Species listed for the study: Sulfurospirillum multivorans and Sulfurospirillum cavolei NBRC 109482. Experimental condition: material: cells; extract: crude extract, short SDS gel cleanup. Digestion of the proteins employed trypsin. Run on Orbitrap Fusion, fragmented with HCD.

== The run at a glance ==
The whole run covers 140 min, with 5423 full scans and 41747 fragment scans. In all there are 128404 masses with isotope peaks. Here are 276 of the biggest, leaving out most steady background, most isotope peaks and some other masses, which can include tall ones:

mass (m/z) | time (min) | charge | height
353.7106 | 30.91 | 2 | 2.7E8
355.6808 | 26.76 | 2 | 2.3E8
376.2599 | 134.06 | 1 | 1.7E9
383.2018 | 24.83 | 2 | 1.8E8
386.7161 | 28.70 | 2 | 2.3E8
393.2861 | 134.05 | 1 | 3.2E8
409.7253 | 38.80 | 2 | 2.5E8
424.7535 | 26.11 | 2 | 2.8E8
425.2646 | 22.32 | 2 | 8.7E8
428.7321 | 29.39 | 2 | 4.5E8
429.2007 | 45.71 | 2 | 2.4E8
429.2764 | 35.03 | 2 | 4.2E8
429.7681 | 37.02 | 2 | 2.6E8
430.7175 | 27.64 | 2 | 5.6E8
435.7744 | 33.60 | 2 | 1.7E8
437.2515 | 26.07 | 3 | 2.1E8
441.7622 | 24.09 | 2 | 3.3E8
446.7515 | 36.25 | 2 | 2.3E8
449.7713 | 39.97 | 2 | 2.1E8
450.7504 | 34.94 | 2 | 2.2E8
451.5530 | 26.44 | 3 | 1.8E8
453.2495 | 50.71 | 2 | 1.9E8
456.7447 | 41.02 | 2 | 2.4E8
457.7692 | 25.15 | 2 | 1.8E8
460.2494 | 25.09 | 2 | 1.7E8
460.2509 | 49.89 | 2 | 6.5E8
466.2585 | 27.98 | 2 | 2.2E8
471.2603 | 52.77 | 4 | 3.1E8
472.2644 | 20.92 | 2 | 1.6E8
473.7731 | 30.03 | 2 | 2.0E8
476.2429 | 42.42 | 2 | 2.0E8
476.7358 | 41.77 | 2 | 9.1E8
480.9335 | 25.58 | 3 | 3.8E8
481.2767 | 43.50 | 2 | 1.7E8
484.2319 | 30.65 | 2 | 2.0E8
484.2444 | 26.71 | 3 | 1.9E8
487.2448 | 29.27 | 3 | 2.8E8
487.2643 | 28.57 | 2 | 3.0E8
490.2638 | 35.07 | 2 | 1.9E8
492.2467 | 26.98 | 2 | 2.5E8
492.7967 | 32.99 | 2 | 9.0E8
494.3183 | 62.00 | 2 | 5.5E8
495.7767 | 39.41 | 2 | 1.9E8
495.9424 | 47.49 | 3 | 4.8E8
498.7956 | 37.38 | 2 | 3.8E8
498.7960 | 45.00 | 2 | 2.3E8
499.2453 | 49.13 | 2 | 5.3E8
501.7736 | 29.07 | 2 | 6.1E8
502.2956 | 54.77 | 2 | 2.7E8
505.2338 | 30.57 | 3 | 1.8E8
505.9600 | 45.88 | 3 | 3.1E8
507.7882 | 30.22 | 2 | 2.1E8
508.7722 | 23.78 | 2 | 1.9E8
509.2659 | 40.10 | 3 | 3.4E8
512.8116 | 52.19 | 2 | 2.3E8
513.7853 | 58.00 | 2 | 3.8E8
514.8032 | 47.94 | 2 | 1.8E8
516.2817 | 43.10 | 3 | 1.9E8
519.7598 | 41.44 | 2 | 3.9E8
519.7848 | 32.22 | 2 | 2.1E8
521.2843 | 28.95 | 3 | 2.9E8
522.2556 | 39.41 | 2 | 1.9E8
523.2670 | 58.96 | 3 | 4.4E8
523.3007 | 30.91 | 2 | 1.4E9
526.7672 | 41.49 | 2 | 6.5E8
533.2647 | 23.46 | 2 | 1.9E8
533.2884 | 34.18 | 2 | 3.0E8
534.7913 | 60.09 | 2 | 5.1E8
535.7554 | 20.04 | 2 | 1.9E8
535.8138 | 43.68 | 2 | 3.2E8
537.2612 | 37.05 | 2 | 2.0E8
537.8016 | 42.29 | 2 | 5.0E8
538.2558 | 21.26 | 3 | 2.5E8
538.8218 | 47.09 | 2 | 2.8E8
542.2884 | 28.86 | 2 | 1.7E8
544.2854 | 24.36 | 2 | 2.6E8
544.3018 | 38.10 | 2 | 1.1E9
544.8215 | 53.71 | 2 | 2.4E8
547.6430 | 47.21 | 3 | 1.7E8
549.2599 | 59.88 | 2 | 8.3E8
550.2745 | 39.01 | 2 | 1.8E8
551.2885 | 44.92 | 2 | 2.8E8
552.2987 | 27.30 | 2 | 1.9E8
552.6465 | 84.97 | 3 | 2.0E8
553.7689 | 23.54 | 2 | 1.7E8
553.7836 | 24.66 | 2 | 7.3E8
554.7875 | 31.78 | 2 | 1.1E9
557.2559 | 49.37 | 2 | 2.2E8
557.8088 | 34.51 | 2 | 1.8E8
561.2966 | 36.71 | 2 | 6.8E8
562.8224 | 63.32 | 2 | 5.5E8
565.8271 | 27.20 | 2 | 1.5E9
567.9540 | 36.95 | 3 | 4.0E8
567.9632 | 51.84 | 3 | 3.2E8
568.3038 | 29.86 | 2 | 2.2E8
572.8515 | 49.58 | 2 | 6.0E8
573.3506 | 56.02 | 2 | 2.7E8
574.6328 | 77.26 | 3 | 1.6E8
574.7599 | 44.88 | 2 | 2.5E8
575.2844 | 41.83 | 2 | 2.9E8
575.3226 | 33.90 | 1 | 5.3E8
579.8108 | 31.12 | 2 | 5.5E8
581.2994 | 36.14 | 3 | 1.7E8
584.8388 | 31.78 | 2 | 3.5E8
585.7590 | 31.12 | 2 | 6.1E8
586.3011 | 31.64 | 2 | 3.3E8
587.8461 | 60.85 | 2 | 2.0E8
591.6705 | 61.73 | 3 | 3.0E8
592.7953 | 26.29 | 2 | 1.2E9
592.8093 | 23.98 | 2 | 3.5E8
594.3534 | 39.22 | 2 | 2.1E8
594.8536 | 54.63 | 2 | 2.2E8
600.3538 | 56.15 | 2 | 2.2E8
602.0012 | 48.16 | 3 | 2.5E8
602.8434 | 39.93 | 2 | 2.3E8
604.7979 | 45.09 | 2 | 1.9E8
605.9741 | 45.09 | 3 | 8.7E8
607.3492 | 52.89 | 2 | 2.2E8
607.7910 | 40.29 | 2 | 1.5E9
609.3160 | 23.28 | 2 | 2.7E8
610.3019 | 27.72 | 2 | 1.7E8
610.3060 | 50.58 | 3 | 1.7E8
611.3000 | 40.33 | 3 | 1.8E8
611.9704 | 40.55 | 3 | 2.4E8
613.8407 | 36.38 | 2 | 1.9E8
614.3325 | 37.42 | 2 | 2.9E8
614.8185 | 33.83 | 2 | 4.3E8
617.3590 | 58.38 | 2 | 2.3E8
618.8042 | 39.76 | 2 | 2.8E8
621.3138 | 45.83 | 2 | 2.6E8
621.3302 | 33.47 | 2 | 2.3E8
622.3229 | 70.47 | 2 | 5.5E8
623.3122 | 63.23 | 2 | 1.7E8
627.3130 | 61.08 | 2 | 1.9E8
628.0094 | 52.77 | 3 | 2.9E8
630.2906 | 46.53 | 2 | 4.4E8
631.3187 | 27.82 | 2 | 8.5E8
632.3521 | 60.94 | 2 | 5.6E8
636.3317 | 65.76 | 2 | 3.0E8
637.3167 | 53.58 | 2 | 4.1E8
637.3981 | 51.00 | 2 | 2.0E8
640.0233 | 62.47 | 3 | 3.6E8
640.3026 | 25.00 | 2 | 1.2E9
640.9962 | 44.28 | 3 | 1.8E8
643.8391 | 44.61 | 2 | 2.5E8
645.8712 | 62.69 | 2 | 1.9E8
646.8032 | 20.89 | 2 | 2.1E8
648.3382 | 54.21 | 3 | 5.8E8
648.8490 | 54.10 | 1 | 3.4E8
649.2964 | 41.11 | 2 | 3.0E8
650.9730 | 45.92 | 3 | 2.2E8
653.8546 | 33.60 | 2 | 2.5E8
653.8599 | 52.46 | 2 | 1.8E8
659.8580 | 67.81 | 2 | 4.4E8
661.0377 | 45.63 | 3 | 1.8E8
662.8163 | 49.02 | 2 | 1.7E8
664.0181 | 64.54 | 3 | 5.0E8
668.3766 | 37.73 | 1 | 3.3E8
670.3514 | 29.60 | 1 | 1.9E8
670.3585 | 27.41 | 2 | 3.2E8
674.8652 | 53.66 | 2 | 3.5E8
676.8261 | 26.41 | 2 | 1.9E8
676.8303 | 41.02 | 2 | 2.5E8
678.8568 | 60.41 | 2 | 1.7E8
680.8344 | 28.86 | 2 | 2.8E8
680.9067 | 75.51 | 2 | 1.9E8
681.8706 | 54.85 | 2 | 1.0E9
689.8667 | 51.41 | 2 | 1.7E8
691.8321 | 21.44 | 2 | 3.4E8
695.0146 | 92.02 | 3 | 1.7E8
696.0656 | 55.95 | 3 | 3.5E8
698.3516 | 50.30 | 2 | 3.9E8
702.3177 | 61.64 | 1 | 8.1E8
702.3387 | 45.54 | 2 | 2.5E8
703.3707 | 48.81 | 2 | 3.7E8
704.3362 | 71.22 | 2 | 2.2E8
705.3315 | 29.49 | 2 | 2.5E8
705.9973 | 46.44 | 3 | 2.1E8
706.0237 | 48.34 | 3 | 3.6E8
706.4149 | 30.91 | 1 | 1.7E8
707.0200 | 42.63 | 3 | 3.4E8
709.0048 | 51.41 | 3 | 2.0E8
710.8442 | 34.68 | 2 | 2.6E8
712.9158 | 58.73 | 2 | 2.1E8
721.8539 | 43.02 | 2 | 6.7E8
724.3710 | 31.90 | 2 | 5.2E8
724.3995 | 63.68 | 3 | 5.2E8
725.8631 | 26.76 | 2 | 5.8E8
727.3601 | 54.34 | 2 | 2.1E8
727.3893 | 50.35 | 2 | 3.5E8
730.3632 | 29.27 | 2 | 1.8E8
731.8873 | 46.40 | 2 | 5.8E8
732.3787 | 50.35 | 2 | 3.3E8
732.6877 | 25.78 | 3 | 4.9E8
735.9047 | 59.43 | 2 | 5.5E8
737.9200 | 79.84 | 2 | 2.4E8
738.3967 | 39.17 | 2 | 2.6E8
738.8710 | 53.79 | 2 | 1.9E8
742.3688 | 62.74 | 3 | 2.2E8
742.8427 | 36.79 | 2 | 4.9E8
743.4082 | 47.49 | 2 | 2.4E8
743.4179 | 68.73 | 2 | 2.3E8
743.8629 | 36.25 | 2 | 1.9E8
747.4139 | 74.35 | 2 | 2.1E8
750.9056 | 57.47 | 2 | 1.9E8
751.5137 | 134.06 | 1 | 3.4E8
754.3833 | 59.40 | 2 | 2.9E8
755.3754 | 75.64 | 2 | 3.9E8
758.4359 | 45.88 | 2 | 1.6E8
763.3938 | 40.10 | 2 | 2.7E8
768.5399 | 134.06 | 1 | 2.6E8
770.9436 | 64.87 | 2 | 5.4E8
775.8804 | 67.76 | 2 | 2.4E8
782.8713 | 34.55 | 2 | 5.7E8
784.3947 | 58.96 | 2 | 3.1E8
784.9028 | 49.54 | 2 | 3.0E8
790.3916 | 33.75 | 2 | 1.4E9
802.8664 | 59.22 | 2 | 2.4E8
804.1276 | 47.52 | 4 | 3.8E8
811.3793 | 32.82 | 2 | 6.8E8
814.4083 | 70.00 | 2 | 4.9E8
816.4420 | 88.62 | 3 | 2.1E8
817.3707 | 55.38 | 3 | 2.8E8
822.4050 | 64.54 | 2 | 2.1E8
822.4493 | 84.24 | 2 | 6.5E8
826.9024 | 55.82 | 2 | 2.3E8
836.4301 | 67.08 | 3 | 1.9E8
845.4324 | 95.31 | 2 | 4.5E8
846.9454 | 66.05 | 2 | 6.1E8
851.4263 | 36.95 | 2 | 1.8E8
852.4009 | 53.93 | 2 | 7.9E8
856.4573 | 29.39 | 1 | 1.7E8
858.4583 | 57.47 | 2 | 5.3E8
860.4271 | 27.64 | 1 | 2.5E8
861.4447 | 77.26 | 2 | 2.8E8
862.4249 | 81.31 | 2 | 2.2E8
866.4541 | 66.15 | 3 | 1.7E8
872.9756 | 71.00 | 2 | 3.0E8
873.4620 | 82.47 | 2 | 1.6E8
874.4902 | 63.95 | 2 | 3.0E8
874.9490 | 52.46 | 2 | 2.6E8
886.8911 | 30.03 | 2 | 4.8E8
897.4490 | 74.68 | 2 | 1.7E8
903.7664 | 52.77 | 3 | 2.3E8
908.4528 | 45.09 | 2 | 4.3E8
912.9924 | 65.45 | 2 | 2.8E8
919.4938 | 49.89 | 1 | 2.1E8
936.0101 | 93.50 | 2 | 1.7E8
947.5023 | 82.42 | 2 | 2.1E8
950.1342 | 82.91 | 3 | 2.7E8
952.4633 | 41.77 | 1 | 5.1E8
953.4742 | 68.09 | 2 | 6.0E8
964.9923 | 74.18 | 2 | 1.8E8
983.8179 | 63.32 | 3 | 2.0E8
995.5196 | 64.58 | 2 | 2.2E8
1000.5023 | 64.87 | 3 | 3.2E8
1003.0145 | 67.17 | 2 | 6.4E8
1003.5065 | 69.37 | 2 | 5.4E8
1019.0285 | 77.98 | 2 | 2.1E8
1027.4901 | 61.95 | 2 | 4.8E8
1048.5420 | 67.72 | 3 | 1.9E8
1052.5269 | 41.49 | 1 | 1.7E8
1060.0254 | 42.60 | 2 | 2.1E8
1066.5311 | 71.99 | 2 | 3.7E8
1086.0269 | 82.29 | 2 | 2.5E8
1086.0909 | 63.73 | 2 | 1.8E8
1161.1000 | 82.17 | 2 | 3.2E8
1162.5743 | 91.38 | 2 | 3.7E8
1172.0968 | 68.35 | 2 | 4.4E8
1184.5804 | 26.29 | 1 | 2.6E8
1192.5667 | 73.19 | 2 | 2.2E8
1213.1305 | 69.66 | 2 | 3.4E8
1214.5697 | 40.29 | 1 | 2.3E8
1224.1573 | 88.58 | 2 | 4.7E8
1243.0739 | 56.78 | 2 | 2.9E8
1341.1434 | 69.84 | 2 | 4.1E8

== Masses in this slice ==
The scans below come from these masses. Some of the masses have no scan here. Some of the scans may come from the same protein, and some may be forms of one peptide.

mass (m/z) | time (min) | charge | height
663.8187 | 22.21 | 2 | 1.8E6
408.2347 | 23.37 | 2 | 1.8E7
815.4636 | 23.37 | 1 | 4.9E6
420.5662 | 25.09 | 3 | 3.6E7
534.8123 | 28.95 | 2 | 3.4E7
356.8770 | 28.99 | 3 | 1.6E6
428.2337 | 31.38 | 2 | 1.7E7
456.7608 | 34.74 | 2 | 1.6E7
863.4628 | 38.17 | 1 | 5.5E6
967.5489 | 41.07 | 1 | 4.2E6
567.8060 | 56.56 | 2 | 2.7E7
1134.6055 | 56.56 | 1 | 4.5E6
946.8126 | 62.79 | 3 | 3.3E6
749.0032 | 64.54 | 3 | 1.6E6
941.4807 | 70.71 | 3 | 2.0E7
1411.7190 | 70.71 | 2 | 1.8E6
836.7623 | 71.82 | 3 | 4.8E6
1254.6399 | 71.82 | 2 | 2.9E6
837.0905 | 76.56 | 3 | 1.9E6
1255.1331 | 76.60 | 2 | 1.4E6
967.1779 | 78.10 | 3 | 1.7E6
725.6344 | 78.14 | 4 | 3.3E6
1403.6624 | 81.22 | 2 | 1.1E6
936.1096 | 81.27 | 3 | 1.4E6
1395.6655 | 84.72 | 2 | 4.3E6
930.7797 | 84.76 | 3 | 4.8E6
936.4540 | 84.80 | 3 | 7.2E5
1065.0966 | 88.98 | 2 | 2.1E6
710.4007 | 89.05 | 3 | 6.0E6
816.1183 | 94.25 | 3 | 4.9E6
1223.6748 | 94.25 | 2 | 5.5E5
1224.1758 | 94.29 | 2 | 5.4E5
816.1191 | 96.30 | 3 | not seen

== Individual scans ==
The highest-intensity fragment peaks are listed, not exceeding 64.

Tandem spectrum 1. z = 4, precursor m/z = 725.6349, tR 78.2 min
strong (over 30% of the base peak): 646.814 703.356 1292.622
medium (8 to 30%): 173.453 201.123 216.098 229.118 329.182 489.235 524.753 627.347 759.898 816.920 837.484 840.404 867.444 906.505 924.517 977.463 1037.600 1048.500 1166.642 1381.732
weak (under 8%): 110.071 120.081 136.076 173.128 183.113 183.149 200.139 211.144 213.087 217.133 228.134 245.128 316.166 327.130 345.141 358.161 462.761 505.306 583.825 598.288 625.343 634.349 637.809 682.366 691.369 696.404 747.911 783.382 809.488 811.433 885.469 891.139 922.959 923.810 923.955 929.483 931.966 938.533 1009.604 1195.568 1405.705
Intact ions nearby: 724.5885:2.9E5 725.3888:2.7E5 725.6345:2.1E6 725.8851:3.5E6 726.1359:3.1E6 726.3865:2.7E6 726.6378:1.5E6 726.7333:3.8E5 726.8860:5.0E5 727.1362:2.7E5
Likeliest peptide: LDEIRPISIETNILPFAHGSC[Carbamidomethyl]LFTR
Posterior probability: 0.99
From: Polyribonucleotide nucleotidyltransferase (pnp, A0AA86DXI2)
Identified fragments: immonium H (110.071), immonium F (120.081), internal PI-CO (183.149), internal NI-CO (200.139), a2 (201.123), internal PI (211.144), internal TN (216.098), internal PF-CO (217.133), internal NI (228.134), b2 (229.118), internal PF (245.128), internal PFA (316.166), internal ETN-H2O (327.130), internal TNI (329.182), internal ETN (345.141), b3 (358.161), b8^2 (462.761), y8^2 (489.235), y9^2 (524.753), b10^2 (583.825), y10^2 (598.288), b11-H2O^2 (625.343), b5 (627.347), b11^2 (634.349), y11-H2O^2 (637.809), y11^2 (646.814), b12-H2O^2 (682.366), b12^2 (691.369), y12^2 (703.356), b13^2 (747.911), y13^2 (759.898), y6 (783.382), a7 (809.488), y14^2 (816.920), b7 (837.484), y7 (840.404), y15^2 (867.444), y23^3 (891.139), b8-H2O (906.505), y16-H2O^2 (922.959), b8 (924.517), y24^3 (929.483), y16^2 (931.966), y8 (977.463), a9 (1009.604), b9 (1037.600), y9 (1048.500), b10 (1166.642), y10 (1195.568), y11 (1292.622), b12 (1381.732), y12 (1405.705)

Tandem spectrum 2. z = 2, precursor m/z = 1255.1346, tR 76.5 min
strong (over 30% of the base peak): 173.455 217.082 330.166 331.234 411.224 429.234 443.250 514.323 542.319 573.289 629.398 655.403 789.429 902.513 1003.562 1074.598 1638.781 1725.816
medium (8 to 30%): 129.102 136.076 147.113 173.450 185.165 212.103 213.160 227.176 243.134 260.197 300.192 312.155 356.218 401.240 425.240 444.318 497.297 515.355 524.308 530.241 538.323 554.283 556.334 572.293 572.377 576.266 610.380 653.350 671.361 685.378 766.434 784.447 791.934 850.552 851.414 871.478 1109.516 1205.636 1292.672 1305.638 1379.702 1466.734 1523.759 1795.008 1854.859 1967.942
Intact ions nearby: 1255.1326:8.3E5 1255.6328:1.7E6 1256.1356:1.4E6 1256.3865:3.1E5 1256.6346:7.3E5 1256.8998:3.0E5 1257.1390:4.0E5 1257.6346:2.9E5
Likeliest peptide: LVSEILESN[Deamidated]GSSSMATIC[Carbamidomethyl]GGALALK
Posterior probability: 0.99
From: Polyribonucleotide nucleotidyltransferase (pnp, A0AA86DXI2)
Identified fragments: y1-H2O (129.102), y1 (147.113), a2 (185.165), b2 (213.160), internal SE (217.082), internal IL (227.176), internal EI (243.134), y2 (260.197), b3 (300.192), internal SEI-H2O (312.155), internal SEI (330.166), y3 (331.234), internal EIL (356.218), a4 (401.240), b4-H2O (411.224), b4 (429.234), internal SEIL (443.250), y4 (444.318), a5 (514.323), y5 (515.355), b5-H2O (524.308), b5 (542.319), y6 (572.377), y7 (629.398), b6 (655.403), b7-H2O (766.434), b7 (784.447), y8 (789.429), b8 (871.478), y9 (902.513), y10 (1003.562), y11 (1074.598), y12 (1205.636), y13 (1292.672), y14 (1379.702), y15 (1466.734), y16 (1523.759), y17 (1638.781), y18 (1725.816), y19 (1854.859), y20 (1967.942)

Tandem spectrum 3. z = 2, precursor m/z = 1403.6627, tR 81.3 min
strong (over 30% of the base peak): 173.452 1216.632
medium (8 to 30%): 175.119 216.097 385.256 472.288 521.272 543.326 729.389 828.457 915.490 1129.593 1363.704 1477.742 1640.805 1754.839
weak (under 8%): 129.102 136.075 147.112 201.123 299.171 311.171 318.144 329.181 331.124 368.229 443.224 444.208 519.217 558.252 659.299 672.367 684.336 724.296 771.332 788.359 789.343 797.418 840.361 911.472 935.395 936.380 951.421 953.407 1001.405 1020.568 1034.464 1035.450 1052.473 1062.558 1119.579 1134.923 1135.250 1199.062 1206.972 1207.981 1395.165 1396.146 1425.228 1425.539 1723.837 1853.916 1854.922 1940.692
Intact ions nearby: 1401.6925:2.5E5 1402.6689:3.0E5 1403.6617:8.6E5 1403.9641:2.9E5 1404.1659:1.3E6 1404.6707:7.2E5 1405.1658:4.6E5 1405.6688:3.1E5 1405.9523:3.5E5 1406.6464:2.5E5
Likeliest peptide: NTINDTFM[Oxidation]VNYNFPGFSVGEASPLR
Posterior probability: 0.99
From: Polyribonucleotide nucleotidyltransferase (pnp, A0AA86DXI2)
Identified fragments: immonium Y (136.075), y1 (175.119), b2 (216.097), b3-H2O (311.171), b3 (329.181), internal NDT (331.124), y3-NH3 (368.229), y3 (385.256), b4 (443.224), internal TIND (444.208), y4 (472.288), y5 (543.326), b5 (558.252), b6 (659.299), y6 (672.367), y7 (729.389), b7-H2O (788.359), b7-NH3 (789.343), y8 (828.457), y9 (915.490), b8-H2O (935.395), b8-NH3 (936.380), b8 (953.407), b9-H2O (1034.464), b9-NH3 (1035.450), b9 (1052.473), y10 (1062.558), y11 (1119.579), y12 (1216.632), y13 (1363.704), y14 (1477.742), y15 (1640.805), y16 (1754.839), y17 (1853.916), y17 M+1 (1854.922)

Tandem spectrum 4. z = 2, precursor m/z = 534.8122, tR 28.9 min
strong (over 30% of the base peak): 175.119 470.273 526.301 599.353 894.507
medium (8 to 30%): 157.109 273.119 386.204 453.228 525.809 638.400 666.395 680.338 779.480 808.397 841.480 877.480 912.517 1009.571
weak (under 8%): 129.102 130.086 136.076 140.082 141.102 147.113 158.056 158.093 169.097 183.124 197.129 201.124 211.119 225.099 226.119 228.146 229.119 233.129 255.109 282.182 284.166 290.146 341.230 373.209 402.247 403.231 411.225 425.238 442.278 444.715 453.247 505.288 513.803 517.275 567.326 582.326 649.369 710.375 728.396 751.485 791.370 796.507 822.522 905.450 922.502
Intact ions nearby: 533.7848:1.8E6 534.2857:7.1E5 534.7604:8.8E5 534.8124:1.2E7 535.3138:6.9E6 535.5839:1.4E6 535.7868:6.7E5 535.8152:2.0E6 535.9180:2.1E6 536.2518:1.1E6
Likeliest peptide: RALEPVLDR
Posterior probability: 0.99
From: Polyribonucleotide nucleotidyltransferase (pnp, A0AA86DXI2)
Identified fragments: y1-H2O (157.109), y1-NH3 (158.093), y1 (175.119), internal PV (197.129), internal LD-CO (201.124), b2-NH3 (211.119), b2 (228.146), internal LD (229.119), y2-NH3 (273.119), b5^2 (284.166), y2 (290.146), b3 (341.230), y3-NH3 (386.204), y3 (403.231), internal ALEP (411.225), internal PVLD (425.238), a4 (442.278), b4-NH3 (453.247), b4 (470.273), p-H2O^2 (525.809), p-NH3^2 (526.301), b5 (567.326), y5-NH3 (582.326), y5 (599.353), a6 (638.400), b6-NH3 (649.369), b6 (666.395), y6 (728.396), a7 (751.485), b7 (779.480), y7 (841.480), b8-NH3 (877.480), b8 (894.507), y8 (912.517)
Another precursor seems to contribute: YPQYDVQR, 2+, precursor 534.76. Ions: y3 (402.247), y4 (517.275), y5 (680.338), y6 (808.397), y7 (905.450)

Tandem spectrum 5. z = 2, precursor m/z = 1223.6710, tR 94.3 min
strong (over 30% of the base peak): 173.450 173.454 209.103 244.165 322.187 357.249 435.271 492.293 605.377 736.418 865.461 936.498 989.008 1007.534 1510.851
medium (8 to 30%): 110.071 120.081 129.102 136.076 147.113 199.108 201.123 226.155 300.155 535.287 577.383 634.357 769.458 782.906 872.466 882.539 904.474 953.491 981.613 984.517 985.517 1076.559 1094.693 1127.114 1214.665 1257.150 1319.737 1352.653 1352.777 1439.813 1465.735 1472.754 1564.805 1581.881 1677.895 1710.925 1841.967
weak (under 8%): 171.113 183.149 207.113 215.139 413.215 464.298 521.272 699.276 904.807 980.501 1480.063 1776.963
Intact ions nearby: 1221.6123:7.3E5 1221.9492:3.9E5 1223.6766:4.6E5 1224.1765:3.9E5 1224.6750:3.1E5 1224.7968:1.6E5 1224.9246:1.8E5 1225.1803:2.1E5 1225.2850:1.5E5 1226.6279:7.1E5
Likeliest peptide: AHILGLMEAASEEIVINNAILPK
Posterior probability: 0.99
From: Polyribonucleotide nucleotidyltransferase (pnp, A0AA86DXI2)
Identified fragments: immonium H (110.071), y1-H2O (129.102), y1 (147.113), internal LG (171.113), b2 (209.103), y2-H2O (226.155), y2 (244.165), b3 (322.187), y3 (357.249), internal INNA (413.215), b4 (435.271), a5 (464.298), b5 (492.293), a6 (577.383), b6 (605.377), b7 (736.418), y7 (769.458), b15^2 (782.906), b8 (865.461), y8 (882.539), b9 (936.498), b18^2 (953.491), b19-NH3^2 (980.501), y9 (981.613), b19^2 (989.008), b10 (1007.534), b11-H2O (1076.559), y10 (1094.693), p-H2O^2 (1214.665), b13 (1352.653), y12 (1352.777), y13 (1439.813), b14 (1465.735), y14 (1510.851), b15 (1564.805), y15 (1581.881), b16 (1677.895), y16 (1710.925), y17 (1841.967)

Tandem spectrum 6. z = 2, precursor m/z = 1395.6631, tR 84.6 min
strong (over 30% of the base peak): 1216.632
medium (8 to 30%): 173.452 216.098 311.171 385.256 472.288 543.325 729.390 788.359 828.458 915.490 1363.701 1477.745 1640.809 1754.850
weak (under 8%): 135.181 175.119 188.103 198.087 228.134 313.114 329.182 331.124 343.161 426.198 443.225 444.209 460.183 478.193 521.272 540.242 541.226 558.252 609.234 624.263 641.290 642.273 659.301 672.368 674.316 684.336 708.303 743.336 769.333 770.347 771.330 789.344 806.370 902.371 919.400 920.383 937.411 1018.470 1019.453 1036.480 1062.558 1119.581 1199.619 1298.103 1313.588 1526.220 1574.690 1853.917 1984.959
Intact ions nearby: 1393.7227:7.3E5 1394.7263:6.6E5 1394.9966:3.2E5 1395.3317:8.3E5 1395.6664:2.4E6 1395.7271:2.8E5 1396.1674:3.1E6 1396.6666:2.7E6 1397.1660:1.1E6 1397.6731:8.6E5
Against scan 3, this peptide measures about 16.00 Da lighter. The peaks in common include scan 3's y10, y11, y12, y13, y14, y15, y16 and y17. Shifted by that mass: that scan's b8 to 937.411, b9 to 1036.480.
Likeliest peptide: NTINDTFMVNYNFPGFSVGEASPLR
Posterior probability: 0.99
From: Polyribonucleotide nucleotidyltransferase (pnp, A0AA86DXI2)
Identified fragments: y1 (175.119), a2 (188.103), b2-H2O (198.087), b2 (216.098), internal IN (228.134), b3-H2O (311.171), internal NDT-H2O (313.114), b3 (329.182), internal NDT (331.124), internal IND (343.161), y3 (385.256), b4-NH3 (426.198), b4 (443.225), internal TIND (444.209), y4 (472.288), internal NDTF (478.193), b5-H2O (540.242), b5-NH3 (541.226), y5 (543.325), b5 (558.252), b6-H2O (641.290), b6-NH3 (642.273), b6 (659.301), y6 (672.368), y7 (729.390), b7-H2O (788.359), b7-NH3 (789.344), b7 (806.370), y8 (828.458), y9 (915.490), b8-H2O (919.400), b8-NH3 (920.383), b8 (937.411), b9-H2O (1018.470), b9-NH3 (1019.453), b9 (1036.480), y10 (1062.558), y11 (1119.581), y12 (1216.632), b11 (1313.588), y13 (1363.701), y14 (1477.745), b13 (1574.690), y15 (1640.809), y16 (1754.850), y17 (1853.917), y18 (1984.959)

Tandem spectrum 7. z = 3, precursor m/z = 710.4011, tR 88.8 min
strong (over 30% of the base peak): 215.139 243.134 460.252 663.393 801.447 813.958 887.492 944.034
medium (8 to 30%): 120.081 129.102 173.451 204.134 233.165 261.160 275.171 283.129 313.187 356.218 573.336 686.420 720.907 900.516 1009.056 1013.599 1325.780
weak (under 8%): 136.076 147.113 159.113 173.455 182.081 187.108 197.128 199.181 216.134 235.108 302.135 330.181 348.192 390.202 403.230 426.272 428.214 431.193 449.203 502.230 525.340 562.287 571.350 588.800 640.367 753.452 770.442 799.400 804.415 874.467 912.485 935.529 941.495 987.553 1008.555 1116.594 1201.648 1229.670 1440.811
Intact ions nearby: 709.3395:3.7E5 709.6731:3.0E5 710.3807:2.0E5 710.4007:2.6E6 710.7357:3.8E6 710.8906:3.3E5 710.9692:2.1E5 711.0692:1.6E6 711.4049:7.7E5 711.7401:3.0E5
Likeliest peptide: LELFSVDPSKIVDIIGQAGK
Posterior probability: 0.99
From: Polyribonucleotide nucleotidyltransferase (pnp, A0AA86DXI2)
Identified fragments: immonium F (120.081), y1-H2O (129.102), y1 (147.113), y2-NH3 (187.108), y2 (204.134), a2 (215.139), internal SK (216.134), internal LF-CO (233.165), internal FS (235.108), b2 (243.134), internal LF (261.160), y3 (275.171), internal SVD (302.135), internal PSK (313.187), internal LFS-H2O (330.181), internal LFS (348.192), b3 (356.218), internal ELF (390.202), y4 (403.230), internal PSKI (426.272), internal DPSK (428.214), internal FSVD (449.203), y5 (460.252), internal PSKIV (525.340), y11^2 (571.350), y6 (573.336), internal PSKIVD (640.367), y13^2 (663.393), y7 (686.420), y14^2 (720.907), y15^2 (770.442), y8 (801.447), b7 (804.415), y16^2 (813.958), y17^2 (887.492), y9 (900.516), y18-NH3^2 (935.529), y18^2 (944.034), y19^2 (1008.555), y19^2 M+1 (1009.056), y10 (1013.599), b10 (1116.594), b11 (1229.670), y13 (1325.780), y14 (1440.811)

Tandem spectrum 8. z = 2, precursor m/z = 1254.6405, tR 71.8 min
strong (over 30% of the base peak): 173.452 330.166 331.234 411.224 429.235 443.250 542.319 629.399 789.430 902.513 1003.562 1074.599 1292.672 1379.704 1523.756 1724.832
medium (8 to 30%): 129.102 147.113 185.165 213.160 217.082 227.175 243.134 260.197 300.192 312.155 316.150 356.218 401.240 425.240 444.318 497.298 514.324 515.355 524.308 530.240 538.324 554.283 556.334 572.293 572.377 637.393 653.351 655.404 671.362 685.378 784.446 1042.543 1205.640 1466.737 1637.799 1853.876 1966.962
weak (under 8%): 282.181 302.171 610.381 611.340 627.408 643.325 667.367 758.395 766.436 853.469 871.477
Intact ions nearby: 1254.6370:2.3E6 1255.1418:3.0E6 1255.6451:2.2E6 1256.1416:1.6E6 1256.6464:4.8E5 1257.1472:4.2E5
Relative to scan 2, this peptide measures about 0.99 Da lighter. Shared peaks include scan 2's y9, y10, y11, y12, y13, y14, y15 and y16. Shifted by that mass: that scan's y17 to 1637.799, y18 to 1724.832, y19 to 1853.876, y20 to 1966.962.
Likeliest peptide: LVSEILESNGSSSMATIC[Carbamidomethyl]GGALALK
Posterior probability: 0.99
From: Polyribonucleotide nucleotidyltransferase (pnp, A0AA86DXI2)
Identified fragments: y1-H2O (129.102), y1 (147.113), a2 (185.165), b2 (213.160), internal SE (217.082), internal IL (227.175), internal EI (243.134), y2 (260.197), b3-H2O (282.181), b3 (300.192), internal SEI-H2O (312.155), internal VSE (316.150), internal SEI (330.166), y3 (331.234), internal EIL (356.218), a4 (401.240), b4-H2O (411.224), b4 (429.235), internal SEIL (443.250), y4 (444.318), a5 (514.324), y5 (515.355), b5-H2O (524.308), b5 (542.319), y6 (572.377), a6 (627.408), y7 (629.399), b6-H2O (637.393), b6 (655.404), b7-H2O (766.436), b7 (784.446), y8 (789.430), b8-H2O (853.469), b8 (871.477), y9 (902.513), y10 (1003.562), b10 (1042.543), y11 (1074.599), y12 (1205.640), y13 (1292.672), y14 (1379.704), y15 (1466.737), y16 (1523.756), y17 (1637.799), y18 (1724.832), y19 (1853.876), y20 (1966.962)

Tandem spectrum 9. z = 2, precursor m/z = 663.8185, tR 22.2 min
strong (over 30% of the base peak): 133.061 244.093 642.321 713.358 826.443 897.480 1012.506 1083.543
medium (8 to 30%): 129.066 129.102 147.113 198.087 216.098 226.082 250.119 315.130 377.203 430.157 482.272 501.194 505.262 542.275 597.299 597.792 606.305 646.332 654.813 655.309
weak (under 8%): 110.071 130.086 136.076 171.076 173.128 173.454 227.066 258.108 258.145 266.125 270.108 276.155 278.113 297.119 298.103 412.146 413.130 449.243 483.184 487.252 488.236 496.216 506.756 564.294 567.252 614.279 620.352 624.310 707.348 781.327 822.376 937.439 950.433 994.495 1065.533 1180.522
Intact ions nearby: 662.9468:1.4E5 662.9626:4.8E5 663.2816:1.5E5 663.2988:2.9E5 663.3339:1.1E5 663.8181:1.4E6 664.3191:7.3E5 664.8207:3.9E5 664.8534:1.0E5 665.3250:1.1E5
Likeliest peptide: DQAMYDLLTEK
Posterior probability: 0.75
Identified fragments: y1-H2O (129.102), y1-NH3 (130.086), immonium Y (136.076), y1 (147.113), a2 (216.098), b2-H2O (226.082), b2-NH3 (227.066), b2 (244.093), y2-H2O (258.145), y2 (276.155), b3-H2O (297.119), b3-NH3 (298.103), b3 (315.130), y3 (377.203), y8^2 (506.756), y9^2 (542.275), y10-H2O^2 (597.299), y10-NH3^2 (597.792), y10^2 (606.305), p-H2O^2 (654.813), p-NH3^2 (655.309), b8 (950.433), y8-H2O (994.495), y8 (1012.506), y9-H2O (1065.533), y9 (1083.543), b10 (1180.522)

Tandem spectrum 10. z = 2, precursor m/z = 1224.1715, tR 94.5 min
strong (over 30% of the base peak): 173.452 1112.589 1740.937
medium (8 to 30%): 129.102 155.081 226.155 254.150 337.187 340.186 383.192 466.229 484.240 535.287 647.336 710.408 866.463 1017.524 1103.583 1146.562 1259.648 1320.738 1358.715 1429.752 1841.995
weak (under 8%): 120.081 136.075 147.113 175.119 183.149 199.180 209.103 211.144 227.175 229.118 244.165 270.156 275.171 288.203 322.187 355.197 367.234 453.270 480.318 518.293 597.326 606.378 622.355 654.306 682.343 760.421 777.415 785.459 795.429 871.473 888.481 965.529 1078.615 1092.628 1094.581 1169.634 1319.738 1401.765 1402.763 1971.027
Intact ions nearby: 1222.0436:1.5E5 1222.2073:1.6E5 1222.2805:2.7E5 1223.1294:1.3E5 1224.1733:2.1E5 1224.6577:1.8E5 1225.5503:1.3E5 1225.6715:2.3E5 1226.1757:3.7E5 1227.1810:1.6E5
Likeliest peptide: AHILGLMEAASEEIVINNAILPK via the M+1 peak
Posterior probability: 0.50
From: Polyribonucleotide nucleotidyltransferase (pnp, A0AA86DXI2), if the peptide is right
Identified fragments: y1-H2O (129.102), y1 (147.113), b2 (209.103), y2-H2O (226.155), y2 (244.165), b3 (322.187)

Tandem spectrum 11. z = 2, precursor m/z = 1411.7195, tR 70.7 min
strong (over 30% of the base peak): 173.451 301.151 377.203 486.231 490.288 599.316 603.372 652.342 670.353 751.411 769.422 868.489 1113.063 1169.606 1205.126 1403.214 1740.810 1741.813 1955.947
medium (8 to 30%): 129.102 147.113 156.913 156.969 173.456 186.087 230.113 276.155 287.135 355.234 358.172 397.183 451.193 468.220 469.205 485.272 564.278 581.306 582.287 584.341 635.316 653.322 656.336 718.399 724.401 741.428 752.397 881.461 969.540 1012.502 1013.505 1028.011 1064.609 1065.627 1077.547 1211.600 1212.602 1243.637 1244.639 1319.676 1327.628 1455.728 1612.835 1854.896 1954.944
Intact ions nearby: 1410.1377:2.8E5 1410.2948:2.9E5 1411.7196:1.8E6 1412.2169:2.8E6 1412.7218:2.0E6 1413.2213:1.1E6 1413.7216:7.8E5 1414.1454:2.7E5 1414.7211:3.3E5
Likeliest peptide: GQTQALAVVTLGNDKDAQMYDLLTEK
Posterior probability: 0.99
From: Polyribonucleotide nucleotidyltransferase (pnp, A0AA86DXI2)
Identified fragments: y1-H2O (129.102), y1 (147.113), b2 (186.087), internal QT (230.113), y2 (276.155), b3 (287.135), internal TQA (301.151), internal ALAV (355.234), internal QTQ (358.172), y3 (377.203), b4-H2O (397.183), b5-H2O (468.220), b5-NH3 (469.205), b5 (486.231), y4 (490.288), b6-H2O (581.306), b6-NH3 (582.287), b6 (599.316), y5 (603.372), b7-H2O (652.342), b7-NH3 (653.322), b7 (670.353), y6 (718.399), a8 (741.428), b8-H2O (751.411), b8-NH3 (752.397), b8 (769.422), b9 (868.489), y7 (881.461), b10 (969.540), y8 (1012.502), y8 M+1 (1013.505), b11-H2O (1064.609), y10 (1211.600), y10 M+1 (1212.602), p-NH3^2 (1403.214), y15 (1740.810), y15 M+1 (1741.813), y17 (1954.944)

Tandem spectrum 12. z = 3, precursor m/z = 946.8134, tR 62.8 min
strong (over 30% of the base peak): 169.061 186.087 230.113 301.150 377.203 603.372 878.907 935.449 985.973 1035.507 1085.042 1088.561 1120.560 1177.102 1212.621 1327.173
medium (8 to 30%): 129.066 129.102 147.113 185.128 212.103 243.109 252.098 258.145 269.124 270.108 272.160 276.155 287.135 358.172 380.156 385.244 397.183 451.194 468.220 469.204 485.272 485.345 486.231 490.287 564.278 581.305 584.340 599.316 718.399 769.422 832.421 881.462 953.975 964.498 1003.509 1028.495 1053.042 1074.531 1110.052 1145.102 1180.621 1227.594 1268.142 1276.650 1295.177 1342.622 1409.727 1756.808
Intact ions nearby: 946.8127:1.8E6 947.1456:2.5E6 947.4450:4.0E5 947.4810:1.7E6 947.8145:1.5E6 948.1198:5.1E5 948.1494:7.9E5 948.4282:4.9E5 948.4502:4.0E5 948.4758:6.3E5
Against scan 11, the neutral mass is about 15.99 Da heavier. Recurring here: scan 11's b8, y1, y2, y3, y4, y5, y6 and y7. Moved by the same mass: scan 11's y8 to 1028.495, y10 to 1227.594, y15 to 1756.808.
Likeliest peptide: GQTQALAVVTLGNDKDAQM[Oxidation]YDLLTEK
Posterior probability: 0.99
From: Polyribonucleotide nucleotidyltransferase (pnp, A0AA86DXI2)
Identified fragments: y1-H2O (129.102), y1 (147.113), b2-NH3 (169.061), internal AL (185.128), b2 (186.087), internal QT-H2O (212.103), internal QT (230.113), y2-H2O (258.145), b3-H2O (269.124), b3-NH3 (270.108), internal TLG (272.160), y2 (276.155), b3 (287.135), internal TQA (301.150), internal QTQ (358.172), y3 (377.203), b4-H2O (397.183), b5-H2O (468.220), b5-NH3 (469.204), b5 (486.231), y4 (490.287), b6-H2O (581.305), b6 (599.316), y5 (603.372), y6 (718.399), b8 (769.422), y15^2 (878.907), y7 (881.462), y16^2 (935.449), y17-CH4SO^2 (953.975), y8-CH4SO (964.498), y17^2 (985.973), y18-CH4SO^2 (1003.509), y8 (1028.495), y18^2 (1035.507), y19-CH4SO^2 (1053.042), y19^2 (1085.042), y20-CH4SO^2 (1088.561), y20^2 (1120.560), y21-CH4SO^2 (1145.102), y21^2 (1177.102), y22-CH4SO^2 (1180.621), y22^2 (1212.621), y10 (1227.594), y23-NH3^2 (1268.142), y23^2 (1276.650), y24-CH4SO^2 (1295.177), y24^2 (1327.173), y11 (1342.622), y15 (1756.808)

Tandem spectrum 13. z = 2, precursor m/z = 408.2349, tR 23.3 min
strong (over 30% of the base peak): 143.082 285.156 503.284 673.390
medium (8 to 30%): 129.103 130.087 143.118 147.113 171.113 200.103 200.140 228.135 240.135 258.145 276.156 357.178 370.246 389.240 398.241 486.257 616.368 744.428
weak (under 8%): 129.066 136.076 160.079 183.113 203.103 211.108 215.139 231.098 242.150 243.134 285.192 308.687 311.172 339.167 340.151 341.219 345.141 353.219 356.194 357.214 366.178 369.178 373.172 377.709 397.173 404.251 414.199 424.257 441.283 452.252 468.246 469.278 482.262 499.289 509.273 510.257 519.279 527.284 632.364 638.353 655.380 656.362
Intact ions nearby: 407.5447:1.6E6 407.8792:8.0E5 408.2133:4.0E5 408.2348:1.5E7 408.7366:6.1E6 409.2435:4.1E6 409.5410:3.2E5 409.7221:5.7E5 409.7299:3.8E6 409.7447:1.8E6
Likeliest peptide: AAGINLEK
Posterior probability: 0.99
From: Polyribonucleotide nucleotidyltransferase (pnp, A0AA86DXI2)
Identified fragments: internal AG (129.066), y1-H2O (129.103), y1-NH3 (130.087), b2 (143.082), internal GI-CO (143.118), y1 (147.113), internal GI (171.113), b3 (200.103), internal IN-CO (200.140), internal LE-CO (215.139), internal IN (228.135), internal AGI (242.150), internal LE (243.134), y2-H2O (258.145), y2 (276.156), internal GIN (285.156), y5^2 (308.687), internal NLE-H2O (339.167), internal INL (341.219), internal AGIN (356.194), internal NLE (357.178), y3 (389.240), internal GINL (398.241), y4-NH3 (486.257), y4 (503.284), y5 (616.368), y6-H2O (655.380), y6-NH3 (656.362), y6 (673.390), y7 (744.428)

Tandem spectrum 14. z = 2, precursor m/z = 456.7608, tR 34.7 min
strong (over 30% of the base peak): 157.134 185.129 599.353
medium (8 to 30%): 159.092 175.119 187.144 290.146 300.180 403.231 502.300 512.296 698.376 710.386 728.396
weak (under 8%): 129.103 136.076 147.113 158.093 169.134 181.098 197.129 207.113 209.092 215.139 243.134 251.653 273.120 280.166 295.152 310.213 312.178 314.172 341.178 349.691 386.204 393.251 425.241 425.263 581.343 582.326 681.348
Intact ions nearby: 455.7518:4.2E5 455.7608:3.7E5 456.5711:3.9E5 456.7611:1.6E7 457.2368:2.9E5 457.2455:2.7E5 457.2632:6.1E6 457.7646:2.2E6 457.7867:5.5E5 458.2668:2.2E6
Against scan 4, the neutral mass is about 156.10 Da lighter. Recurring here: that scan's y1, y2, y3, y5 and y6. Shifted by that mass: scan 4's b3 to 185.129 (b2 here), b4 to 314.172 (b3 here).
Likeliest peptide: ALEPVLDR
Posterior probability: 0.99
From: Polyribonucleotide nucleotidyltransferase (pnp, A0AA86DXI2)
Identified fragments: a2 (157.134), y1-NH3 (158.093), internal PV-CO (169.134), y1 (175.119), b2 (185.129), internal PV (197.129), internal LE-CO (215.139), internal LE (243.134), y4^2 (251.653), y2-NH3 (273.120), y2 (290.146), y5^2 (300.180), internal PVL (310.213), b3 (314.172), y3-NH3 (386.204), y3 (403.231), internal PVLD (425.241), y4 (502.300), y5-H2O (581.343), y5-NH3 (582.326), y5 (599.353), y6-H2O (710.386), y6 (728.396)

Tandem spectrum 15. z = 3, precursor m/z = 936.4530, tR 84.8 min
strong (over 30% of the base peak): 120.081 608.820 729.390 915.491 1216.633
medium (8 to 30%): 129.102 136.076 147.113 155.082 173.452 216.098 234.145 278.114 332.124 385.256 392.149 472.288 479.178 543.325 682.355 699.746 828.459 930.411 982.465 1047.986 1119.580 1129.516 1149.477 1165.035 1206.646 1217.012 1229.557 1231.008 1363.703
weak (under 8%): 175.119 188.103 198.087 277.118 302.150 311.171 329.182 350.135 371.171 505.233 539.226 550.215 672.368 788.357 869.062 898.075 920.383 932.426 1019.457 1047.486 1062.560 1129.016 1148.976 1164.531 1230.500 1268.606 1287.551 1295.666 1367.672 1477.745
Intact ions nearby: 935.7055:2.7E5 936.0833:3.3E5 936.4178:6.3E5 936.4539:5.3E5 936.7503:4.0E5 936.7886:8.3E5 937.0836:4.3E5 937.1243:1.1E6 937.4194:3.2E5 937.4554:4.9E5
Likeliest peptide: NTINDTFM[Oxidation]VNYNFPGFSVGEASPLR via the M+1 peak
Posterior probability: 0.85
From: Polyribonucleotide nucleotidyltransferase (pnp, A0AA86DXI2)
Identified fragments: immonium F (120.081), immonium Y (136.076), internal PG (155.082), y1 (175.119), a2 (188.103), b2-H2O (198.087), b2 (216.098), internal NY (278.114), internal FPG (302.150), b3-H2O (311.171), b3 (329.182), y3 (385.256), y4 (472.288), internal NYNF (539.226), y5 (543.325), y12^2 (608.820), y6 (672.368), y13^2 (682.355), y7 (729.390), b7-H2O (788.357), y8 (828.459), y9 (915.491), y10 (1062.560), y11 (1119.580), y12 (1216.633), y13 (1363.703), y14 (1477.745)

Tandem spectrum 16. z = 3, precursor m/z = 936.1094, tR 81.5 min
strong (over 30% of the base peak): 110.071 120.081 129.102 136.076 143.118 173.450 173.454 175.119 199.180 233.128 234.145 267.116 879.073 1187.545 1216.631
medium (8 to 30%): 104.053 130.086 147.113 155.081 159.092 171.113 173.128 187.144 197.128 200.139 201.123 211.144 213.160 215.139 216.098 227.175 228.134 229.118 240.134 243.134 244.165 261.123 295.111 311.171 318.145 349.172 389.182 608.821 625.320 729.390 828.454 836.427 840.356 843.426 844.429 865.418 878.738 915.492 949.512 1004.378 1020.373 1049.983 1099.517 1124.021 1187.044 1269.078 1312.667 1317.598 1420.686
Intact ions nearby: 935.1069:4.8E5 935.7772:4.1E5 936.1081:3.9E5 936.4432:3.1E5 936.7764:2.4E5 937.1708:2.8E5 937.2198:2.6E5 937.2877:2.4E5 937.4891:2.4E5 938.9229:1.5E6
Same neutral mass as scan 3, in a different charge state and at about the same time. Recurring here: scan 3's b2, y1, y7, y8, y9 and y12.
Likeliest peptide: NTINDTFM[Oxidation]VNYNFPGFSVGEASPLR
Posterior probability: 0.90
From: Polyribonucleotide nucleotidyltransferase (pnp, A0AA86DXI2)
Identified fragments: immonium M (104.053), immonium F (120.081), immonium Y (136.076), y1 (175.119), b2 (216.098), y4-NH3^2 (228.134), b3-H2O (311.171), internal PGFS (389.182), y12^2 (608.821), y7 (729.390), y8 (828.454), y9 (915.492), y12 (1216.631)

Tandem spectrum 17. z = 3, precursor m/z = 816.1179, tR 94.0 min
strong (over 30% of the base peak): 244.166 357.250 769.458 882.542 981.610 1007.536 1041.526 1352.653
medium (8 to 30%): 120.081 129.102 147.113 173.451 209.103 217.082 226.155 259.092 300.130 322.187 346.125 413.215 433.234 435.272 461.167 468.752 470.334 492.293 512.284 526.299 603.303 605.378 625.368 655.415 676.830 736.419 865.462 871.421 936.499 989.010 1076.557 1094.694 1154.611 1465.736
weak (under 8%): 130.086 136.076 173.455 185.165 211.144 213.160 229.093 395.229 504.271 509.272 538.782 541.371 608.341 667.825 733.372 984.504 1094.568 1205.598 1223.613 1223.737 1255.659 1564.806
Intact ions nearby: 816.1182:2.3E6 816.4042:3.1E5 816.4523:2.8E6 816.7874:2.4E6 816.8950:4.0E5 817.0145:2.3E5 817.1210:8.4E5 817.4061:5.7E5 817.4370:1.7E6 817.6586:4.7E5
Same neutral mass as scan 5, in a different charge state and at about the same time. The peaks in common include that scan's b19^2, y1, y2, y3, y7, y8, y9 and y10.
Likeliest peptide: AHILGLMEAASEEIVINNAILPK
Posterior probability: 0.99
From: Polyribonucleotide nucleotidyltransferase (pnp, A0AA86DXI2)
Identified fragments: y1-H2O (129.102), y1-NH3 (130.086), y1 (147.113), internal IV-CO (185.165), b2 (209.103), internal LP (211.144), internal IV (213.160), internal SE (217.082), y2-H2O (226.155), internal NN (229.093), y2 (244.166), internal EE (259.092), internal NNA (300.130), b3 (322.187), internal SEE (346.125), y3 (357.250), internal INNA (413.215), b8^2 (433.234), b4 (435.272), b9^2 (468.752), y4 (470.334), b5 (492.293), b10^2 (504.271), b11-H2O^2 (538.782), y5 (541.371), b12-H2O^2 (603.303), b6 (605.378), y6 (655.415), b13-H2O^2 (667.825), b13^2 (676.830), b14^2 (733.372), b7 (736.419), y7 (769.458), b8 (865.462), y8 (882.542), b9 (936.499), y9 (981.610), b19^2 (989.010), b10 (1007.536), b11-H2O (1076.557), b11 (1094.568), y10 (1094.694), b12-H2O (1205.598), b12 (1223.613), y11 (1223.737), b13 (1352.653), b14 (1465.736), b15 (1564.806)

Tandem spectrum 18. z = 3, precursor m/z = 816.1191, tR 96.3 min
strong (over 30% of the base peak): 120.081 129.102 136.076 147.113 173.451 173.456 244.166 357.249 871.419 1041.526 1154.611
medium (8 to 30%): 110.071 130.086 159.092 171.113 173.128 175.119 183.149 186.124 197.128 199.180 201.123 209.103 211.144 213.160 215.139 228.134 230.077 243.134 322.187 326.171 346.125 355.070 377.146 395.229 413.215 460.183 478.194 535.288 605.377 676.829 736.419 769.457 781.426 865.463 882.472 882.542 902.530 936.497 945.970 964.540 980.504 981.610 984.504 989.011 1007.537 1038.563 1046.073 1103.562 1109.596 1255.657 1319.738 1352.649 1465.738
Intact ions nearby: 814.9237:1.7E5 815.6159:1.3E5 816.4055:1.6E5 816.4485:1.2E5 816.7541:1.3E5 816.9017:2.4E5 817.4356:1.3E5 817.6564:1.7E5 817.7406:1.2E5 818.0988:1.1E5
Same precursor as scan 17, but 2 min later. The peaks in common include scan 17's b14, b19^2, y1, y2, y3, y7, y8 and y9.
Likeliest peptide: AHILGLMEAASEEIVINNAILPK
Posterior probability: 0.99
From: Polyribonucleotide nucleotidyltransferase (pnp, A0AA86DXI2)
Identified fragments: immonium H (110.071), y1-H2O (129.102), y1-NH3 (130.086), y1 (147.113), b2 (209.103), y2 (244.166), b3 (322.187), internal SEE (346.125), y3 (357.249), internal INNA (413.215), b6 (605.377), b13^2 (676.829), b7 (736.419), y7 (769.457), b8 (865.463), y8 (882.542), b9 (936.497), b19-NH3^2 (980.504), y9 (981.610), b19^2 (989.011), b10 (1007.537), b13 (1352.649), b14 (1465.738)

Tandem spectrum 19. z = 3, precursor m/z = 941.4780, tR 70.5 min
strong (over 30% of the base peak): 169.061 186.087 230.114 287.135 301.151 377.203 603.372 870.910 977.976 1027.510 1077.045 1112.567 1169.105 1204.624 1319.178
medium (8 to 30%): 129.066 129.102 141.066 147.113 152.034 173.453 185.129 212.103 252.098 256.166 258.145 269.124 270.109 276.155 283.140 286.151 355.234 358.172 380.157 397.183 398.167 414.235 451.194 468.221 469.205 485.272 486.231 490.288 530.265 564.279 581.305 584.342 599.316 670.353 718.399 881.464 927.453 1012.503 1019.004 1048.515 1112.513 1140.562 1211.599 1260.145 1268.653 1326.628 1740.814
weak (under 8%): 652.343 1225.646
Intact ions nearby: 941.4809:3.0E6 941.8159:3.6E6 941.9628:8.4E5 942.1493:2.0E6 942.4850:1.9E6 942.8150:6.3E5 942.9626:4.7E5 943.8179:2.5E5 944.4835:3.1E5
Same neutral mass as scan 11, at another charge and at about the same time. The peaks in common include scan 11's y3, y4, y5, y6, y7, y8, y10 and y15.
Likeliest peptide: GQTQALAVVTLGNDKDAQMYDLLTEK
Posterior probability: 0.99
From: Polyribonucleotide nucleotidyltransferase (pnp, A0AA86DXI2)
Identified fragments: y1-H2O (129.102), y1 (147.113), b2-NH3 (169.061), internal AL (185.129), b2 (186.087), internal QT-H2O (212.103), internal QT (230.114), internal ALA (256.166), y2-H2O (258.145), b3-H2O (269.124), b3-NH3 (270.109), y2 (276.155), internal TQA-H2O (283.140), b3 (287.135), internal TQA (301.151), internal ALAV (355.234), internal QTQ (358.172), y3 (377.203), b4-H2O (397.183), b4-NH3 (398.167), internal TQAL (414.235), b5-H2O (468.221), b5-NH3 (469.205), b5 (486.231), y4 (490.288), b6-H2O (581.305), b6 (599.316), y5 (603.372), b7-H2O (652.343), b7 (670.353), y6 (718.399), y15^2 (870.910), y7 (881.464), y16^2 (927.453), y17^2 (977.976), y8 (1012.503), y18-NH3^2 (1019.004), y18^2 (1027.510), y19^2 (1077.045), y20^2 (1112.567), y9 (1140.562), y21^2 (1169.105), y22^2 (1204.624), y10 (1211.599), y23-NH3^2 (1260.145), y23^2 (1268.653), y24^2 (1319.178), y11 (1326.628), y15 (1740.814)

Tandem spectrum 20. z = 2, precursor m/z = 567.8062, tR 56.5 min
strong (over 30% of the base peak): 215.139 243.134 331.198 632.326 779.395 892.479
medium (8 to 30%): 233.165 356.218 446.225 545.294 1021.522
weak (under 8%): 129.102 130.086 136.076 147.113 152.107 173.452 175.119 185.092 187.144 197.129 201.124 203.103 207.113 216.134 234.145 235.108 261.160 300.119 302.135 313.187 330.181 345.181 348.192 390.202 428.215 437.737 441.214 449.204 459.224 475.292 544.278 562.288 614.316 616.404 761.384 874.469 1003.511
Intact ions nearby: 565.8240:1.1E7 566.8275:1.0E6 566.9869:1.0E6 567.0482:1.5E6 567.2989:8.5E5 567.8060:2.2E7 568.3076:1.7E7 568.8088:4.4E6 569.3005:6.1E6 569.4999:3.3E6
Compared with scan 7, the neutral mass is about 994.58 Da lighter. Recurring here: scan 7's b2, b3 and y1. Moved by the same mass, divided by the ion's charge: that scan's y13 to 331.198 (y3 here), y14 to 446.225 (y4 here), y17^2 to 390.202 (y7^2 here).
Likeliest peptide: LELFSVDPSK
Posterior probability: 0.99
From: Polyribonucleotide nucleotidyltransferase (pnp, A0AA86DXI2)
Identified fragments: y1-H2O (129.102), y1-NH3 (130.086), y1 (147.113), internal PS (185.092), internal FS-CO (207.113), a2 (215.139), y2-H2O (216.134), internal LF-CO (233.165), y2 (234.145), internal FS (235.108), b2 (243.134), internal LF (261.160), internal DPS (300.119), internal SVD (302.135), y3-H2O (313.187), internal LFS-H2O (330.181), y3 (331.198), internal LFS (348.192), b3 (356.218), y7^2 (390.202), y4-H2O (428.215), y8-H2O^2 (437.737), y4 (446.225), internal FSVD (449.204), y5 (545.294), y6-H2O (614.316), y6 (632.326), y7-H2O (761.384), y7 (779.395), y8-H2O (874.469), y8 (892.479), y9-H2O (1003.511), y9 (1021.522)

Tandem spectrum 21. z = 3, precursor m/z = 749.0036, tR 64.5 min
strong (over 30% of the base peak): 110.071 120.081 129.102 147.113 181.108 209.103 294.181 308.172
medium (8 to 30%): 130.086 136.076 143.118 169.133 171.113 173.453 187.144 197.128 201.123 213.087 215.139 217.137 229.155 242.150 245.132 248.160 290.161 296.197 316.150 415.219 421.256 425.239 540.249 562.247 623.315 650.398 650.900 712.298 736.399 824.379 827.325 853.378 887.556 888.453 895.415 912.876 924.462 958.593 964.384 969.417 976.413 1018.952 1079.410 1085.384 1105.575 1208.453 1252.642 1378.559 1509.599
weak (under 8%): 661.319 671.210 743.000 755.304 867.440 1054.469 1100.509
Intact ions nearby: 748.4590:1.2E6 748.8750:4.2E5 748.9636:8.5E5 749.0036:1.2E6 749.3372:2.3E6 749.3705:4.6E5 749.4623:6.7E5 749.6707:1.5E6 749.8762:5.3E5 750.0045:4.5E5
Likeliest peptide: HAVLSDIMGLEDHDGDMDFK
Posterior probability: 0.99
From: Polyribonucleotide nucleotidyltransferase (pnp, A0AA86DXI2)
Identified fragments: immonium H (110.071), immonium F (120.081), y1-H2O (129.102), y1-NH3 (130.086), internal AV-CO (143.118), y1 (147.113), internal AV (171.113), a2 (181.108), internal LS (201.123), b2 (209.103), internal IM-CO (217.137), internal IM (245.132), b3-H2O (290.161), y2 (294.181), b3 (308.172), internal LSD (316.150), internal VLSD (415.219), b4 (421.256), y4 (540.249), b6 (623.315), y6 (712.298), b7 (736.399), p-H2O^3 (743.000), y13^2 (755.304), y7 (827.325), b16^2 (853.378), b8 (867.440), y16^2 (912.876), b9 (924.462), y8 (964.384), y17^2 (969.417), b18^2 (976.413), y18^2 (1018.952), y19^2 (1054.469), y9 (1079.410), y10 (1208.453), y12 (1378.559), y13 (1509.599)

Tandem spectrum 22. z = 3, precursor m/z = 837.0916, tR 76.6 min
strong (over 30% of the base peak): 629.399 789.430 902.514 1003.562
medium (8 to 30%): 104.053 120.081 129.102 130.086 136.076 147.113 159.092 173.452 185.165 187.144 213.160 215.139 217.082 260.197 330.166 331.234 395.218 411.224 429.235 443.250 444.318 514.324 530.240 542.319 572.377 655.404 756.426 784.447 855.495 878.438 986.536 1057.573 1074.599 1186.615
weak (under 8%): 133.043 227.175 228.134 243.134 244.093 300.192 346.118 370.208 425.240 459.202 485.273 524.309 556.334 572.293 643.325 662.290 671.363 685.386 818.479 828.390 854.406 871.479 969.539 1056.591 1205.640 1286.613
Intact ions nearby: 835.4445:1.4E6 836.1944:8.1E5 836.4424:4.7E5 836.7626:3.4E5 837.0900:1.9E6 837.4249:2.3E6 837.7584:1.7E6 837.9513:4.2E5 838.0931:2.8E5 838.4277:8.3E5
The same neutral mass as scan 2, at another charge and at about the same time. Recurring here: scan 2's y4, y6, y7, y8, y9, y10, y11 and y12.
Likeliest peptide: LVSEILESN[Deamidated]GSSSMATIC[Carbamidomethyl]GGALALK
Posterior probability: 0.90
From: Polyribonucleotide nucleotidyltransferase (pnp, A0AA86DXI2)
Identified fragments: immonium M (104.053), y1-H2O (129.102), y1-NH3 (130.086), immonium C(cam) (133.043), y1 (147.113), a2 (185.165), internal TI-CO (187.144), b2 (213.160), internal TI (215.139), internal SE (217.082), internal IL (227.175), internal EI (243.134), y2 (260.197), b3 (300.192), internal SEI (330.166), y3 (331.234), internal C[Carbamidomethyl]GGA (346.118), y8^2 (395.218), b4-H2O (411.224), b4 (429.235), y9-NH3^2 (443.250), y4 (444.318), a5 (514.324), b5-H2O (524.309), b5 (542.319), y6 (572.377), y7 (629.399), b6 (655.404), b7 (784.447), y8 (789.430), y18-H2O^2 (854.406), b8 (871.479), y9 (902.514), y10-NH3 (986.536), y10 (1003.562), y11-H2O (1056.591), y11-NH3 (1057.573), y11 (1074.599), y12 (1205.640), b13-H2O (1286.613)

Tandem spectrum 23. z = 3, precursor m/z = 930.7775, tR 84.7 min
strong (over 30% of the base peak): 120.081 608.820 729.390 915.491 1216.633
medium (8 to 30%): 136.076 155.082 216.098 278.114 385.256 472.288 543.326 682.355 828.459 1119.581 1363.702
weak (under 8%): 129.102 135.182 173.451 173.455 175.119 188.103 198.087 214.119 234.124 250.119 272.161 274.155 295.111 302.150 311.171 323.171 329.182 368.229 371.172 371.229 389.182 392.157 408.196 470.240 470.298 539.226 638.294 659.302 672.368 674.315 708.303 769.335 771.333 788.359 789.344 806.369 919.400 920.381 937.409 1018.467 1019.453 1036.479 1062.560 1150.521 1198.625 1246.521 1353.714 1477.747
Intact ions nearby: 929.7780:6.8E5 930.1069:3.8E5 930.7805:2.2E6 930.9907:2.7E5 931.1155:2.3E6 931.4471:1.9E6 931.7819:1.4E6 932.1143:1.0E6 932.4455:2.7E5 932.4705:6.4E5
The same neutral mass as scan 6, in a different charge state and at about the same time. Shared peaks include that scan's y7, y8, y9, y10, y11, y12, y13 and y14.
Likeliest peptide: NTINDTFMVNYNFPGFSVGEASPLR
Posterior probability: 0.99
From: Polyribonucleotide nucleotidyltransferase (pnp, A0AA86DXI2)
Identified fragments: immonium F (120.081), immonium Y (136.076), internal PG (155.082), y1 (175.119), a2 (188.103), b2-H2O (198.087), internal VN (214.119), b2 (216.098), internal NY-CO (250.119), internal NY (278.114), internal FPG (302.150), b3-H2O (311.171), b3 (329.182), y3-NH3 (368.229), y3 (385.256), internal PGFS (389.182), internal NYN (392.157), y4 (472.288), internal NYNF (539.226), y5 (543.326), y12^2 (608.820), b6 (659.302), y6 (672.368), y13^2 (682.355), y7 (729.390), b7-H2O (788.359), b7-NH3 (789.344), b7 (806.369), y8 (828.459), y9 (915.491), b8-H2O (919.400), b8-NH3 (920.381), b8 (937.409), b9-H2O (1018.467), b9-NH3 (1019.453), b9 (1036.479), y10 (1062.560), y11 (1119.581), b10 (1150.521), y12-H2O (1198.625), y12 (1216.633), y13 (1363.702), y14 (1477.747)

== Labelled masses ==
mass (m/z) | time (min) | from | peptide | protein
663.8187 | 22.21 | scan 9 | DQAMYDLLTEK (uncertain) | -
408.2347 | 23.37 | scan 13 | AAGINLEK | pnp
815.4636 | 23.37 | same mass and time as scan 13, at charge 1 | AAGINLEK | pnp
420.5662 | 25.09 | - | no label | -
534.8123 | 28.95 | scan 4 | RALEPVLDR | pnp
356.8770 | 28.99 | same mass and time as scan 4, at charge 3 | RALEPVLDR | pnp
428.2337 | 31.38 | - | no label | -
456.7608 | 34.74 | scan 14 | ALEPVLDR | pnp
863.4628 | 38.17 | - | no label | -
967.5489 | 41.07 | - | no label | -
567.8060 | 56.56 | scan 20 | LELFSVDPSK | pnp
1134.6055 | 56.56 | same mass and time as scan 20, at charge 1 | LELFSVDPSK | pnp
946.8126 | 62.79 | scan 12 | GQTQALAVVTLGNDKDAQM[Oxidation]YDLLTEK | pnp
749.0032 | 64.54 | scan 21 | HAVLSDIMGLEDHDGDMDFK | pnp
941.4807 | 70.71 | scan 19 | GQTQALAVVTLGNDKDAQMYDLLTEK | pnp
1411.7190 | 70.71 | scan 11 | GQTQALAVVTLGNDKDAQMYDLLTEK | pnp
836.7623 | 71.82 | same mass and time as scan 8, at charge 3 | LVSEILESNGSSSMATIC[Carbamidomethyl]GGALALK | pnp
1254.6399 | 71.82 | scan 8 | LVSEILESNGSSSMATIC[Carbamidomethyl]GGALALK | pnp
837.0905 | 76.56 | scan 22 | LVSEILESN[Deamidated]GSSSMATIC[Carbamidomethyl]GGALALK | pnp
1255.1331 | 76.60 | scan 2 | LVSEILESN[Deamidated]GSSSMATIC[Carbamidomethyl]GGALALK | pnp
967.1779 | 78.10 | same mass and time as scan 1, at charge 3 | LDEIRPISIETNILPFAHGSC[Carbamidomethyl]LFTR | pnp
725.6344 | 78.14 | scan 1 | LDEIRPISIETNILPFAHGSC[Carbamidomethyl]LFTR | pnp
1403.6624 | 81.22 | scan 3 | NTINDTFM[Oxidation]VNYNFPGFSVGEASPLR | pnp
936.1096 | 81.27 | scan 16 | NTINDTFM[Oxidation]VNYNFPGFSVGEASPLR | pnp
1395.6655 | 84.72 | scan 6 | NTINDTFMVNYNFPGFSVGEASPLR | pnp
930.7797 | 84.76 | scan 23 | NTINDTFMVNYNFPGFSVGEASPLR | pnp
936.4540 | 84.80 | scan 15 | NTINDTFM[Oxidation]VNYNFPGFSVGEASPLR via the M+1 peak | pnp
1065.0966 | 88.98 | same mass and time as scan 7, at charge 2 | LELFSVDPSKIVDIIGQAGK | pnp
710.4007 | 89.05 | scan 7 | LELFSVDPSKIVDIIGQAGK | pnp
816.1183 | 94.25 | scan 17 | AHILGLMEAASEEIVINNAILPK | pnp
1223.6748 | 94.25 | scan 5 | AHILGLMEAASEEIVINNAILPK | pnp
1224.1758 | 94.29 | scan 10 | AHILGLMEAASEEIVINNAILPK via the M+1 peak (uncertain) | pnp, if the peptide is right
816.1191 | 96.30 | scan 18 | AHILGLMEAASEEIVINNAILPK | pnp

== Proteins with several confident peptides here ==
- Scans 1, 2, 3, 4, 5, 6, 7, 8, 11, 12, 13, 14, 15, 16, 17, 18, 19, 20, 21, 22 and 23: 11 peptides of Polyribonucleotide nucleotidyltransferase (pnp, A0AA86DXI2). These scans cover residues 350-425, 440-448, 456-488, 504-523 and 560-602 of its 747 residues. Scan 10 may belong here too.